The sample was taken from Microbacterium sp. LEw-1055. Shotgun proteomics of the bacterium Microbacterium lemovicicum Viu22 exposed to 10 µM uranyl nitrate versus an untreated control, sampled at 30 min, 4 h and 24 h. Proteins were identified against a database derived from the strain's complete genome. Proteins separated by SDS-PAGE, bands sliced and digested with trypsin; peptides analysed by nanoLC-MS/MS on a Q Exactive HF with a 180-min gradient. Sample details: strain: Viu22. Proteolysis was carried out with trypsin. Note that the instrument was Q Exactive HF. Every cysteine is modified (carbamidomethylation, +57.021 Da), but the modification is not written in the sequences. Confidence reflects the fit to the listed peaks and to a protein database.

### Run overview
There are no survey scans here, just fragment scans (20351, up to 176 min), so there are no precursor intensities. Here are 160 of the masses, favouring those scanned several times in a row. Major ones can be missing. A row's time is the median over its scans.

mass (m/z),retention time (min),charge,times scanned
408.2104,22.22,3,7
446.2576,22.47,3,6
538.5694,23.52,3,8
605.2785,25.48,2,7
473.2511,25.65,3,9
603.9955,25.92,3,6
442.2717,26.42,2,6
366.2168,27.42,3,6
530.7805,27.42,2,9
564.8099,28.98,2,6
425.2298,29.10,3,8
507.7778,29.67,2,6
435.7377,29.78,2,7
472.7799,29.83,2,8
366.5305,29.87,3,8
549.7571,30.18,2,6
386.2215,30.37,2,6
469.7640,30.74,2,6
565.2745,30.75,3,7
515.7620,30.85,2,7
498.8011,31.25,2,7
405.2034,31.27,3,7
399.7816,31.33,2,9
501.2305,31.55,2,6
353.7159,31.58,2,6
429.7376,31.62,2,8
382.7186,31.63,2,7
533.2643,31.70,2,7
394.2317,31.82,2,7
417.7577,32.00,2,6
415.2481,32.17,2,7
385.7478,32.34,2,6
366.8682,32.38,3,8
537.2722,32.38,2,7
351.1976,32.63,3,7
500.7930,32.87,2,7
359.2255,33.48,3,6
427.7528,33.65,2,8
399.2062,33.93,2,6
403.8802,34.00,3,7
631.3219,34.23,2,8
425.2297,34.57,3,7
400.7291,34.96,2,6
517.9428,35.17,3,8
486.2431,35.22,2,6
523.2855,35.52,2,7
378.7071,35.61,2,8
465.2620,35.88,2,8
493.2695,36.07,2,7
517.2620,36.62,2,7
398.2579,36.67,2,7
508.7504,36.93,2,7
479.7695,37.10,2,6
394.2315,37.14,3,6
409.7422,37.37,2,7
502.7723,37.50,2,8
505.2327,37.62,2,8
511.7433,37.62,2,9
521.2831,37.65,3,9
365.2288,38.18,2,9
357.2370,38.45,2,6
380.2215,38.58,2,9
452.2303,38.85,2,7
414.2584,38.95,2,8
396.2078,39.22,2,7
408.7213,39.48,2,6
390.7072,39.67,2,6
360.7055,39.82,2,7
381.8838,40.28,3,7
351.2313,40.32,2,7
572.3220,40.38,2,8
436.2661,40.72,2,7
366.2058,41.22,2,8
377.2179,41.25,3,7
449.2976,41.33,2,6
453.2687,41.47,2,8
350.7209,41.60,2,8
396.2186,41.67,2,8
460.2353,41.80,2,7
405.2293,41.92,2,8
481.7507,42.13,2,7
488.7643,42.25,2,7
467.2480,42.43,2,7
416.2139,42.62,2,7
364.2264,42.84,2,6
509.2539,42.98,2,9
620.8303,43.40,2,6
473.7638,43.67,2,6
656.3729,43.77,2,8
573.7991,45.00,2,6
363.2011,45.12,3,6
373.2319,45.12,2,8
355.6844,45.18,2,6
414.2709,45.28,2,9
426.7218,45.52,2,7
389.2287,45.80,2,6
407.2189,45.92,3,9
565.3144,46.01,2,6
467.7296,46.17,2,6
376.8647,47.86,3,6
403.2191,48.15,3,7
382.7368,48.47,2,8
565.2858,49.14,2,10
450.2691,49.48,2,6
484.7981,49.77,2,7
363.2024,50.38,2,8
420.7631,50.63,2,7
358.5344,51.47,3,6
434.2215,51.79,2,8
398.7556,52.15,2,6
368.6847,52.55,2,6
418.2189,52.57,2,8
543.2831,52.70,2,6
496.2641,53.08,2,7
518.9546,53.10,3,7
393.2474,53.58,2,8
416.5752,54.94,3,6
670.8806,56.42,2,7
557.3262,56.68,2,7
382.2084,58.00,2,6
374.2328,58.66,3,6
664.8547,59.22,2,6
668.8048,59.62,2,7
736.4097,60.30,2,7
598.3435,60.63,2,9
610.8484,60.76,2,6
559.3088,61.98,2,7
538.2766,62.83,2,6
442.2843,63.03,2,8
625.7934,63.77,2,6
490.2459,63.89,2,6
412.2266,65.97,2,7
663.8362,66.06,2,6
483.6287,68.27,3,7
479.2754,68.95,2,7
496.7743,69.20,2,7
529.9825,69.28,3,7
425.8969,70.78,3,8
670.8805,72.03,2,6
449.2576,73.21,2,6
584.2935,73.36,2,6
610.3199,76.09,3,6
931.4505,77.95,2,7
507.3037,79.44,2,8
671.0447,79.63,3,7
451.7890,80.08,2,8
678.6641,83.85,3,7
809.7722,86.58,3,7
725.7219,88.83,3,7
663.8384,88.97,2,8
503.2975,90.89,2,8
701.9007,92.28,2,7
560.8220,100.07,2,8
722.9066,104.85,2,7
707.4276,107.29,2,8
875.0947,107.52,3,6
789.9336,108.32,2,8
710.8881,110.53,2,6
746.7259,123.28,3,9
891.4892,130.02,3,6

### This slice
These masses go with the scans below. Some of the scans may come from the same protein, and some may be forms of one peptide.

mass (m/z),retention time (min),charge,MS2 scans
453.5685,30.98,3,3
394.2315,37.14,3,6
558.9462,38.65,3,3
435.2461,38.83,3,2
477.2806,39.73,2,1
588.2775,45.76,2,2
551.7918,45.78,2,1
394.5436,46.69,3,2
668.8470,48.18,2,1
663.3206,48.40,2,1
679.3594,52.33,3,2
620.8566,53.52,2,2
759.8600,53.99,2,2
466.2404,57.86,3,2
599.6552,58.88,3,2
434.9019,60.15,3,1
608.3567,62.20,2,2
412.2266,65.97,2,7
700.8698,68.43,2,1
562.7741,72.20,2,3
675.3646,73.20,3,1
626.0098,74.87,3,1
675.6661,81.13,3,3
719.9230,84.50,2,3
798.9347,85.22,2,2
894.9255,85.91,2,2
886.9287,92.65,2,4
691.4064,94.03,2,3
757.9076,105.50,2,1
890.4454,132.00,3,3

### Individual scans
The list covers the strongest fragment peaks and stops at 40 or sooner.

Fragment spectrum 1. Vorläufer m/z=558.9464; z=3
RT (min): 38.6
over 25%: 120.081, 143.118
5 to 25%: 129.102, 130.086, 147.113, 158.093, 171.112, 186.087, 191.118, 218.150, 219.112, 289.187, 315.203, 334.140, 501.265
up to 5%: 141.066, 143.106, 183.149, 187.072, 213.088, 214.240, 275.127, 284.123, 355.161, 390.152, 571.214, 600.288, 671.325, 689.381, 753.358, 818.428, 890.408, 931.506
Matched peaks: immonium F at 120.081, y1-H2O+ at 129.102, y1-NH3+ at 130.086, a2+ at 143.118, y1+ at 147.113, b2+ at 171.112, int(AD) at 187.072, int(FA-CO) at 191.118, int(DP) at 213.088, y2+ at 218.150, int(FA) at 219.112, int(HH) at 275.127, int(DAP) at 284.123, y3+ at 289.187, int(FAD) at 334.140, int(ADAP) at 355.161, int(HHD) at 390.152, y5+ at 501.265, int(PIHHD) at 600.288, y7+ at 753.358, y8+ at 890.408
Possible identities: {"AVFADAPIHHDPDAAK": 0.90}

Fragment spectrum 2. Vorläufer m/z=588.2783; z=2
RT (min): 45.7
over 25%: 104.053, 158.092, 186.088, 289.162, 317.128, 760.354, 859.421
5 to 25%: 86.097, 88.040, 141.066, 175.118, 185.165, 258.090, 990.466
Matched peaks: immonium L/I at 86.097, immonium D at 88.040, immonium M at 104.053, a2+ at 158.092, y1+ at 175.118, b2+ at 186.088, y2+ at 289.162, b3+ at 317.128, y6+ at 760.354, y7+ at 859.421, y8+ at 990.466
Possible identities: {"NAMVNELDNR": 0.99}

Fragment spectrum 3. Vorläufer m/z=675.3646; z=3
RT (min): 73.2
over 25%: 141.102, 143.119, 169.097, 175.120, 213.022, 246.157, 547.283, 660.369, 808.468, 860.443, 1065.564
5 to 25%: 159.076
Matched peaks: int(AP-CO) at 141.102, int(AP) at 169.097, y1+ at 175.120, y2+ at 246.157, y5+ at 547.283, y6+ at 660.369, b8+ at 808.468, y8+ at 860.443, b11+ at 1065.564
Possible identities: {"VVVRAPADAEGVAELTAEAR": 0.90}

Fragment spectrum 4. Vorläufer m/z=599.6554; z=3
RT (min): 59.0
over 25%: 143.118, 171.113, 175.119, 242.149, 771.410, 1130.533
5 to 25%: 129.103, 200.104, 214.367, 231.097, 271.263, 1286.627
Matched peaks: a2+ at 143.118, b2+ at 171.113, y1+ at 175.119, int(AAG) at 200.104, int(TE) at 231.097, b3+ at 242.149, y7+ at 771.410, y10+ at 1130.533, y12+ at 1286.627
Possible identities: {"VAAGLVGVTEETTTGVHR": 0.90}

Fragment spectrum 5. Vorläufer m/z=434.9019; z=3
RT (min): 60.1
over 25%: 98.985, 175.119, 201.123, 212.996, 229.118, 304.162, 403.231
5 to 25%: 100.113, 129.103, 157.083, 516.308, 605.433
Matched peaks: y1+ at 175.119, int(SL) at 201.123, int(VE) at 229.118, y2+ at 304.162, y3+ at 403.231, y4+ at 516.308
Possible identities: {"KVESLDDLVER": 0.90}

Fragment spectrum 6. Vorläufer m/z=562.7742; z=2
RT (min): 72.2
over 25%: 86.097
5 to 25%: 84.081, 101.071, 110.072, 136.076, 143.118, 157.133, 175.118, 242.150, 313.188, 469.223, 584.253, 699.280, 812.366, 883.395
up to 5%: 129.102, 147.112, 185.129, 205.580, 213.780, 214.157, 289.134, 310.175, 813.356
Matched peaks: immonium L/I at 86.097, a2+ at 101.071, immonium Y at 136.076, int(AI-CO) at 157.133, y1+ at 175.118, int(AI) at 185.129, a3+ at 214.157, b3+ at 242.150, y2-NH3+ at 289.134, b4+ at 313.188, y3+ at 469.223, y4+ at 584.253, y5+ at 699.280, y6+ at 812.366, y7+ at 883.395
Possible identities: {"GAIAIDDYMR": 0.99}

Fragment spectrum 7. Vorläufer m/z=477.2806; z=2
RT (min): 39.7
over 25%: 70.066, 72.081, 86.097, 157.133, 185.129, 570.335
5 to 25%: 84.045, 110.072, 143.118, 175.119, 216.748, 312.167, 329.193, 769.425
Matched peaks: immonium P at 70.066, immonium Q-NH3 at 84.045, immonium L/I at 86.097, a2+ at 157.133, y1+ at 175.119, b2+ at 185.129, y3-NH3+ at 312.167, y3+ at 329.193, y6+ at 570.335, y8+ at 769.425
Possible identities: {"ALAQGLAPGR": 0.90}

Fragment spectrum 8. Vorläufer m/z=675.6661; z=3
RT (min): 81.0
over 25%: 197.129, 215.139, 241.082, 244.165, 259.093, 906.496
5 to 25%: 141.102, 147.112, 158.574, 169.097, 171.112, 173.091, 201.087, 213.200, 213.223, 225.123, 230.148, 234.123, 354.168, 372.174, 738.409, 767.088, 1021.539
Matched peaks: y1+ at 147.112, a2+ at 215.139, b2-H2O+ at 225.123, b3-H2O+ at 354.168, b3+ at 372.174, y7+ at 738.409, y9+ at 906.496
Possible identities: {"ELEELNFEDPAASGFTKK": 0.90}

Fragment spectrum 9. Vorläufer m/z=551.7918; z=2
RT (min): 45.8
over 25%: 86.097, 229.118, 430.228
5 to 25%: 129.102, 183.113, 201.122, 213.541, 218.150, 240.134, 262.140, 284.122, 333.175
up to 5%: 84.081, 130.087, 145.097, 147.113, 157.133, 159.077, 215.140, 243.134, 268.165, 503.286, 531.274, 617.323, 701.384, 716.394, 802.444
Matched peaks: immonium K-NH3 at 84.081, immonium L/I at 86.097, y1-H2O+ at 129.102, y1-NH3+ at 130.087, y1+ at 147.113, y2-NH3+ at 201.122, int(IE-CO) at 215.140, y2+ at 218.150, int(EV) at 229.118, b3-H2O+ at 240.134, int(IE) at 243.134, y3+ at 333.175, y5+ at 503.286, y6+ at 617.323, y7+ at 716.394
Possible identities: {"GSIEVNGIDAK": 0.99}

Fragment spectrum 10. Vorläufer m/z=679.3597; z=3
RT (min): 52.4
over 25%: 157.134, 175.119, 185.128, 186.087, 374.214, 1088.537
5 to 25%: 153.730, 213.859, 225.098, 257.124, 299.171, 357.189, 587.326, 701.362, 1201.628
Matched peaks: a2+ at 157.134, y1+ at 175.119, b2+ at 185.128, int(AN) at 186.087, int(SH) at 225.098, int(AAN) at 257.124, int(ANL) at 299.171, y3-NH3+ at 357.189, y3+ at 374.214, y5+ at 587.326, y6+ at 701.362, y10+ at 1088.537, y11+ at 1201.628
Possible identities: {"LAANLQSHLSSNVNNVAQR": 0.90}

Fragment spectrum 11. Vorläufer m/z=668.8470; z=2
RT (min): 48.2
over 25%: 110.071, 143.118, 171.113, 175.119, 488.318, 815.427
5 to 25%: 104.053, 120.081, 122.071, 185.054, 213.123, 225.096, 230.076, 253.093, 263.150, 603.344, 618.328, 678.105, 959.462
Matched peaks: immonium H at 110.071, a2+ at 143.118, b2+ at 171.113, y1+ at 175.119, int(DH-CO) at 225.096, int(DH) at 253.093, y4+ at 488.318, y5+ at 603.344, y7+ at 815.427
Possible identities: {"GIVDHPDDVTIR": 0.90}

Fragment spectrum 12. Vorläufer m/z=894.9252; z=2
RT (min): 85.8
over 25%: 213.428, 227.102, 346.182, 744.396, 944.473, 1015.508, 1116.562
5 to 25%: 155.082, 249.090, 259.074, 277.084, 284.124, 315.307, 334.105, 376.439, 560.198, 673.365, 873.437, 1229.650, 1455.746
Matched peaks: int(GP) at 155.082, int(PE) at 227.102, a2+ at 249.090, b2-H2O+ at 259.074, b2+ at 277.084, int(EGP) at 284.124, b3+ at 334.105, y3+ at 346.182, b5+ at 560.198, y6+ at 673.365, y7+ at 744.396, y8+ at 873.437, y9+ at 944.473, y10+ at 1015.508, y11+ at 1116.562, y12+ at 1229.650, y14+ at 1455.746
Possible identities: {"M(ox)EGPEITAAEAVLDNGR": 0.99}
From: Polyribonucleotide nucleotidyltransferase (pnp, A0A147FAR1, Microbacterium testaceum)

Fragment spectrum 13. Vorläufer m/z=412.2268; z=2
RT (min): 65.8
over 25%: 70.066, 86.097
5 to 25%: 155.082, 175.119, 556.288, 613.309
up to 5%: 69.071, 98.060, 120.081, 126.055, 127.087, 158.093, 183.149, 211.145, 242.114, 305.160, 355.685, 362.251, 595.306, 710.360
Matched peaks: immonium P at 70.066, immonium L/I at 86.097, immonium F at 120.081, int(PG-CO) at 127.087, int(PG) at 155.082, y1-NH3+ at 158.093, y1+ at 175.119, a2+ at 183.149, b2+ at 211.145, int(PGS) at 242.114, y2-NH3+ at 305.160, y6++ at 355.685, y4+ at 556.288, y5+ at 613.309, y6+ at 710.360
Possible identities: {"IPGSFFR": 0.99}
From: Polyribonucleotide nucleotidyltransferase (pnp, A0A147FAR1, Microbacterium testaceum)

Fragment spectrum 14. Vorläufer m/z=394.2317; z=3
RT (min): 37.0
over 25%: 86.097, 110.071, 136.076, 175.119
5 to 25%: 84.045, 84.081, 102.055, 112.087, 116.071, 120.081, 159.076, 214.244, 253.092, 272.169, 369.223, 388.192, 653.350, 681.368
Matched peaks: immonium L/I at 86.097, immonium R-NH3 at 112.087, y1+ at 175.119, y2+ at 272.169, y3+ at 369.223, b4+ at 388.192, b7-H2O+ at 681.368
Possible identities: {"SSGRPLTLPPR": 0.90}

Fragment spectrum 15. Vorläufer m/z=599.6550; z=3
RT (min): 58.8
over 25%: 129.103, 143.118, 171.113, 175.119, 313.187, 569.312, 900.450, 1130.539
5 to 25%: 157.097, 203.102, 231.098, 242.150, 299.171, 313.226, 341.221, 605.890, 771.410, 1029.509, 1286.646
The same precursor as scan 4 and at about the same time. Recurring here: that scan's b2+, b3+, y1+, y7+, y10+ and y12+.
Matched peaks: int(VG-CO) at 129.103, a2+ at 143.118, int(VG) at 157.097, b2+ at 171.113, y1+ at 175.119, int(TT) at 203.102, int(TE) at 231.098, b3+ at 242.150, b4+ at 299.171, int(AAGL) at 313.187, int(AGLV) at 341.221, y5+ at 569.312, y7+ at 771.410, y8+ at 900.450, y9+ at 1029.509, y10+ at 1130.539, y12+ at 1286.646
Possible identities: {"VAAGLVGVTEETTTGVHR": 0.99}

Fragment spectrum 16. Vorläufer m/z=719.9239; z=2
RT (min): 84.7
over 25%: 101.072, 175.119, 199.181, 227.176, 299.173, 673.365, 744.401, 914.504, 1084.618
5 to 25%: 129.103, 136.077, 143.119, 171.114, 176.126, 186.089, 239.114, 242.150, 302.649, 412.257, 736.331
Matched peaks: immonium Q at 101.072, int(GL-CO) at 143.119, int(GL) at 171.114, y1+ at 175.119, int(QG) at 186.089, a2+ at 199.181, b2+ at 227.176, int(IQ) at 242.150, int(IQG) at 299.173, b4+ at 412.257, y6+ at 673.365, y7+ at 744.401, y9+ at 914.504, y11+ at 1084.618
Possible identities: {"LIQGLGLAGVQVDR": 0.99}

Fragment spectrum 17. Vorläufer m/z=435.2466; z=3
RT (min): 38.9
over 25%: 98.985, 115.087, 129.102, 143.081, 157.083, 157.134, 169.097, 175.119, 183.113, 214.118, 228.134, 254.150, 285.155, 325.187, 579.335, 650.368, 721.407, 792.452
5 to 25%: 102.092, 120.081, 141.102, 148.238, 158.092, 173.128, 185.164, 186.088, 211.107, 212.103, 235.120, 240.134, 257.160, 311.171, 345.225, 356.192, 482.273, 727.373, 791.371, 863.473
Matched peaks: y1-NH3+ at 158.092, y1+ at 175.119, b2-NH3+ at 211.107, int(AAA) at 214.118, b2+ at 228.134, int(AAP) at 240.134, int(AAAA) at 285.155, int(AAAP) at 311.171, y3+ at 345.225, y5+ at 579.335, y6+ at 650.368, y7+ at 721.407, y8+ at 792.452, y9+ at 863.473
Possible identities: {"LNAAAAAAAPHGLR": 0.99}

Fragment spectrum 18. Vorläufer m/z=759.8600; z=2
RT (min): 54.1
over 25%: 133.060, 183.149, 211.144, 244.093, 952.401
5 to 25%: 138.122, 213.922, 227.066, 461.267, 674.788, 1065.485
Matched peaks: b2-NH3+ at 227.066, b2+ at 244.093, y5+ at 461.267, y9+ at 952.401, y10+ at 1065.485
Possible identities: {"DQPLITCDDAGSVK": 0.90}

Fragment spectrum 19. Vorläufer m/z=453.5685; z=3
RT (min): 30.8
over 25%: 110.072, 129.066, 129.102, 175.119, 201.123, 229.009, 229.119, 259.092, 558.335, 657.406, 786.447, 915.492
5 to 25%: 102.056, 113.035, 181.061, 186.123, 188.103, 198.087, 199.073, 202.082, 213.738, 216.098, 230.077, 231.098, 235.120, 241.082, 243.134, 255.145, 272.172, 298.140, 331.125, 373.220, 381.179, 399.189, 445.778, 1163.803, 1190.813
Matched peaks: immonium E at 102.056, y1+ at 175.119, a2+ at 188.103, b2-H2O+ at 198.087, b2-NH3+ at 199.073, b2+ at 216.098, y2-NH3+ at 255.145, y2+ at 272.172, b3+ at 331.125, y3+ at 373.220, y5+ at 558.335, y6+ at 657.406, y7+ at 786.447, y8+ at 915.492
Possible identities: {"TNDIEEVGKTPR": 0.99}
From: Alanine--tRNA ligase (alaS, A0A4Y3QL16, Microbacterium testaceum)

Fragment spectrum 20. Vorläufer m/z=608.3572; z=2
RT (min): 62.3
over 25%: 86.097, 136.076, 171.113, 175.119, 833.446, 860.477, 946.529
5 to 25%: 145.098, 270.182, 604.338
Matched peaks: immonium L/I at 86.097, b2+ at 171.113, y1+ at 175.119, b3+ at 270.182, y6+ at 604.338, y9+ at 833.446, y10+ at 946.529
Possible identities: {"IGVIGTAGTIASR": 0.90}

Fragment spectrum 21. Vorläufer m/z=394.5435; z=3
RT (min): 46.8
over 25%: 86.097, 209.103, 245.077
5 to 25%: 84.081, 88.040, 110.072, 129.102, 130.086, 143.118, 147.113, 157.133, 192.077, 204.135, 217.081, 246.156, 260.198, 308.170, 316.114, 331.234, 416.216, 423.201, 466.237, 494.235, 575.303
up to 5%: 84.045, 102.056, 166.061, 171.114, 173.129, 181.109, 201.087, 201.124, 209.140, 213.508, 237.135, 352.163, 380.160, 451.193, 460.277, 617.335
Matched peaks: immonium E-H2O at 84.045, immonium K-NH3 at 84.081, immonium L/I at 86.097, immonium D at 88.040, immonium E at 102.056, immonium H at 110.072, y1-H2O+ at 129.102, y1-NH3+ at 130.086, y1+ at 147.113, a2+ at 181.109, int(EA) at 201.087, b2+ at 209.103, int(HV-CO) at 209.140, int(DE-CO) at 217.081, int(HV) at 237.135, int(DE) at 245.077, y2+ at 260.198, b3+ at 308.170, int(DEA) at 316.114, y3+ at 331.234, int(HVD) at 352.163, b4+ at 423.201, y4+ at 460.277, b5+ at 494.235, y5+ at 575.303
Possible identities: {"AHVDAIDEALK": 0.99}

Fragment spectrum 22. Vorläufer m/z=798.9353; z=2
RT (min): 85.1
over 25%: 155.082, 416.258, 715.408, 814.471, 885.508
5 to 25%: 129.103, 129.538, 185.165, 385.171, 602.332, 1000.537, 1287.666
Matched peaks: int(PG) at 155.082, a2+ at 185.165, int(PGTE) at 385.171, y3+ at 416.258, y5+ at 602.332, y6+ at 715.408, y7+ at 814.471, y8+ at 885.508, y9+ at 1000.537, y12+ at 1287.666
Possible identities: {"VLPGTEDAVLADIQR": 0.99}

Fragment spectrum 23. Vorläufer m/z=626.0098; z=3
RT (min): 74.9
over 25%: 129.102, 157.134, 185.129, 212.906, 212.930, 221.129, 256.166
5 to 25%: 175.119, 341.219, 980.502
Matched peaks: a2+ at 157.134, y1+ at 175.119, b2+ at 185.129, b3+ at 256.166, y10+ at 980.502
Possible identities: {"ALALAATQGVANAVQHAGGR": 0.60}

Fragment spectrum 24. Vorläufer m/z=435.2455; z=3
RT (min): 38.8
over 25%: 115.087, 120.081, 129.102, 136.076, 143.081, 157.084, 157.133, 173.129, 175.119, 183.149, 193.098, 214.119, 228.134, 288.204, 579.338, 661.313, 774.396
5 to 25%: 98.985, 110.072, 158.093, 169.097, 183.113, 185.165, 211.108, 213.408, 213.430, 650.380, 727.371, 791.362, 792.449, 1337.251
Same precursor as scan 17 and at about the same time. Recurring here: scan 17's b2+, y1+, y5+, y6+ and y8+.
Matched peaks: immonium H at 110.072, y1-NH3+ at 158.093, y1+ at 175.119, b2-NH3+ at 211.108, int(AAA) at 214.119, b2+ at 228.134, y2+ at 288.204, y5+ at 579.338, y6+ at 650.380, y8+ at 792.449
Possible identities: {"LNAAAAAAAPHGLR": 0.90}

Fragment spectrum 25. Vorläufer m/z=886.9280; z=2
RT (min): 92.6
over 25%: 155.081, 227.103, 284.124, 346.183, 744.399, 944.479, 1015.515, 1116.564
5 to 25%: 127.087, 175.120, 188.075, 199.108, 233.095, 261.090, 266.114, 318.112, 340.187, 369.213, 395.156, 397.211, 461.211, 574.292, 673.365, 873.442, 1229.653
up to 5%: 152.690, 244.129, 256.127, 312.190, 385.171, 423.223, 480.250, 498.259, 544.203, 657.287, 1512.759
Compared with scan 12, the neutral mass is about 15.99 Da lighter. The peaks in common include that scan's y3+, y6+, y7+, y8+, y9+, y10+, y11+ and y12+. Moved by the same mass: scan 12's b2+ to 261.090, b3+ to 318.112, b5+ to 544.203.
Matched peaks: int(GP-CO) at 127.087, int(GP) at 155.081, y1+ at 175.120, int(PE-CO) at 199.108, int(PE) at 227.103, a2+ at 233.095, int(TAA) at 244.129, b2+ at 261.090, int(EGP-H2O) at 266.114, int(EGP) at 284.124, b3+ at 318.112, int(PEI) at 340.187, y3+ at 346.183, int(GPEI) at 397.211, y4+ at 461.211, b5+ at 544.203, y5+ at 574.292, b6+ at 657.287, y6+ at 673.365, y7+ at 744.399, y8+ at 873.442, y9+ at 944.479, y10+ at 1015.515, y11+ at 1116.564, y12+ at 1229.653, y15+ at 1512.759
Possible identities: {"MEGPEITAAEAVLDNGR": 0.99}
From: Polyribonucleotide nucleotidyltransferase (pnp, A0A147FAR1, Microbacterium testaceum)

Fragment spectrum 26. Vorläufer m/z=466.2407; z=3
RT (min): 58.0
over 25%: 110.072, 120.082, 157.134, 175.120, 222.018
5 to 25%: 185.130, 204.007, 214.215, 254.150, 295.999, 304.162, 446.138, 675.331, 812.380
Matched peaks: immonium H at 110.072, a2+ at 157.134, y1+ at 175.120, b2+ at 185.130, y2+ at 304.162, y5+ at 675.331, y6+ at 812.380
Possible identities: {"AIGTIEHELEER": 0.90}
From: UvrABC system protein B (uvrB, A0A4Y3QSM5, Microbacterium testaceum)

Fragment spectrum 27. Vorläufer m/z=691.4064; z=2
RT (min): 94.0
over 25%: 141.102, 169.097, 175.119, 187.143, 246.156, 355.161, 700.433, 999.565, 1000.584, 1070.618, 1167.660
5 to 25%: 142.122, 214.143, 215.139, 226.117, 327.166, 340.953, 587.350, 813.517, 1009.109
Matched peaks: int(PA-CO) at 141.102, int(PA) at 169.097, y1+ at 175.119, a2+ at 187.143, b2+ at 215.139, int(PAG) at 226.117, y2+ at 246.156, int(TPAG) at 327.166, int(PAGE) at 355.161, y5+ at 587.350, y6+ at 700.433, y7+ at 813.517, y10+ at 1070.618, y11+ at 1167.660
Possible identities: {"LTPAGELLLVEAR": 0.99}

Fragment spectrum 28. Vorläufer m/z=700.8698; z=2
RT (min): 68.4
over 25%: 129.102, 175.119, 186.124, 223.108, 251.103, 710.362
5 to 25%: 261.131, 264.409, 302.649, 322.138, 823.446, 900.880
Matched peaks: y1+ at 175.119, int(GK) at 186.124, a2+ at 223.108, b2+ at 251.103, b3+ at 322.138, y6+ at 710.362, y7+ at 823.446
Possible identities: {"SYAAGKIPGSFFR": 0.90}
From: Polyribonucleotide nucleotidyltransferase (pnp, A0A147FAR1, Microbacterium testaceum)

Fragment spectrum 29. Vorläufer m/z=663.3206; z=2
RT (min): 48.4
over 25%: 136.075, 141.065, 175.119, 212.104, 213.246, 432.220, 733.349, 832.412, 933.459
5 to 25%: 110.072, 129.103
Matched peaks: immonium Y at 136.075, b2-H2O+ at 141.065, y1+ at 175.119, b3-H2O+ at 212.104, y4+ at 432.220, y7+ at 733.349, y8+ at 832.412, y9+ at 933.459
Possible identities: {"GTAYTVSVDAADR": 0.90}

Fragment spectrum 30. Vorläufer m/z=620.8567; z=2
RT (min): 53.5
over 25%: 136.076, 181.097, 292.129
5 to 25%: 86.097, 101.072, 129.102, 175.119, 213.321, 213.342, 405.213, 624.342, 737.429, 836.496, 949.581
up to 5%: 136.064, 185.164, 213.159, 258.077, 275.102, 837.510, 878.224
Matched peaks: immonium L/I at 86.097, immonium Q at 101.072, immonium Y at 136.076, y1+ at 175.119, int(LV-CO) at 185.164, int(LV) at 213.159, b2-NH3+ at 275.102, b2+ at 292.129, b3+ at 405.213, y5+ at 624.342, y6+ at 737.429, y7+ at 836.496, y8+ at 949.581
Possible identities: {"YQLVIYASKR": 0.99}
From: DNA-directed RNA polymerase subunit omega (rpoZ, A0A2K2XNL5, Microbacterium testaceum)

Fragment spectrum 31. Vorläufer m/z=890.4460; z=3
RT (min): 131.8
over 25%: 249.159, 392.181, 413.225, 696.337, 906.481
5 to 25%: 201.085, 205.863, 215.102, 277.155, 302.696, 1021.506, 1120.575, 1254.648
Matched peaks: int(AE) at 201.085, int(DV) at 215.102, a2+ at 249.159, b2+ at 277.155, b3+ at 392.181, y3+ at 413.225, y6+ at 696.337, y8+ at 906.481, y9+ at 1021.506, y10+ at 1120.575
Possible identities: {"LYDVAEFAAEVAQAAVDPIPADHTR": 0.90}

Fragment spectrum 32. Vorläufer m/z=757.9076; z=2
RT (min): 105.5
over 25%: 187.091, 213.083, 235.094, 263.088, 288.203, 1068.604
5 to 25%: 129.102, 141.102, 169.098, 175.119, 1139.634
Matched peaks: int(AP-CO) at 141.102, int(AP) at 169.098, y1+ at 175.119, a2+ at 235.094, b2+ at 263.088, y2+ at 288.203, y10+ at 1068.604, y11+ at 1139.634
Possible identities: {"MMIAPAVELGVDLR": 0.90}

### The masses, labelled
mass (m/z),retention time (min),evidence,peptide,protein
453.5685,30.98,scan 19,TNDIEEVGKTPR,alaS
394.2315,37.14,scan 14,SSGRPLTLPPR,-
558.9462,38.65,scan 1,AVFADAPIHHDPDAAK,-
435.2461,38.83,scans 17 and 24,LNAAAAAAAPHGLR,-
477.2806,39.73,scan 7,ALAQGLAPGR,-
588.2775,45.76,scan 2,NAMVNELDNR,-
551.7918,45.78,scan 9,GSIEVNGIDAK,-
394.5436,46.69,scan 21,AHVDAIDEALK,-
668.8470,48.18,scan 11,GIVDHPDDVTIR,-
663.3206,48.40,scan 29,GTAYTVSVDAADR,-
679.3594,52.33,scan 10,LAANLQSHLSSNVNNVAQR,-
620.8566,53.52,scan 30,YQLVIYASKR,rpoZ
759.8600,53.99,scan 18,DQPLITCDDAGSVK,-
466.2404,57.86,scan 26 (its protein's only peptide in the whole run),AIGTIEHELEER,uvrB (rests on one peptide)
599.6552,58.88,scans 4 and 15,VAAGLVGVTEETTTGVHR,-
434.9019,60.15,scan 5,KVESLDDLVER,-
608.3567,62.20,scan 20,IGVIGTAGTIASR,-
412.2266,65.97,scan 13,IPGSFFR,pnp
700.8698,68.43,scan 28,SYAAGKIPGSFFR,pnp
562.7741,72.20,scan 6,GAIAIDDYMR,-
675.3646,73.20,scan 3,VVVRAPADAEGVAELTAEAR,-
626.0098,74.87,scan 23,ALALAATQGVANAVQHAGGR (uncertain),-
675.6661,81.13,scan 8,ELEELNFEDPAASGFTKK,-
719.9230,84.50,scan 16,LIQGLGLAGVQVDR,-
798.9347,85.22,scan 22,VLPGTEDAVLADIQR,-
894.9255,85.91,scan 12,M(ox)EGPEITAAEAVLDNGR,pnp
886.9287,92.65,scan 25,MEGPEITAAEAVLDNGR,pnp
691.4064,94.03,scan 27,LTPAGELLLVEAR,-
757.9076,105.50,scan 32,MMIAPAVELGVDLR,-
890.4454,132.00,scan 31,LYDVAEFAAEVAQAAVDPIPADHTR,-

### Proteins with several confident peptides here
- Scans 12, 13, 25 and 28: 3 peptides of Polyribonucleotide nucleotidyltransferase (pnp, A0A147FAR1, Microbacterium testaceum). These scans cover residues 1-17 and 75-87 of its 765 residues.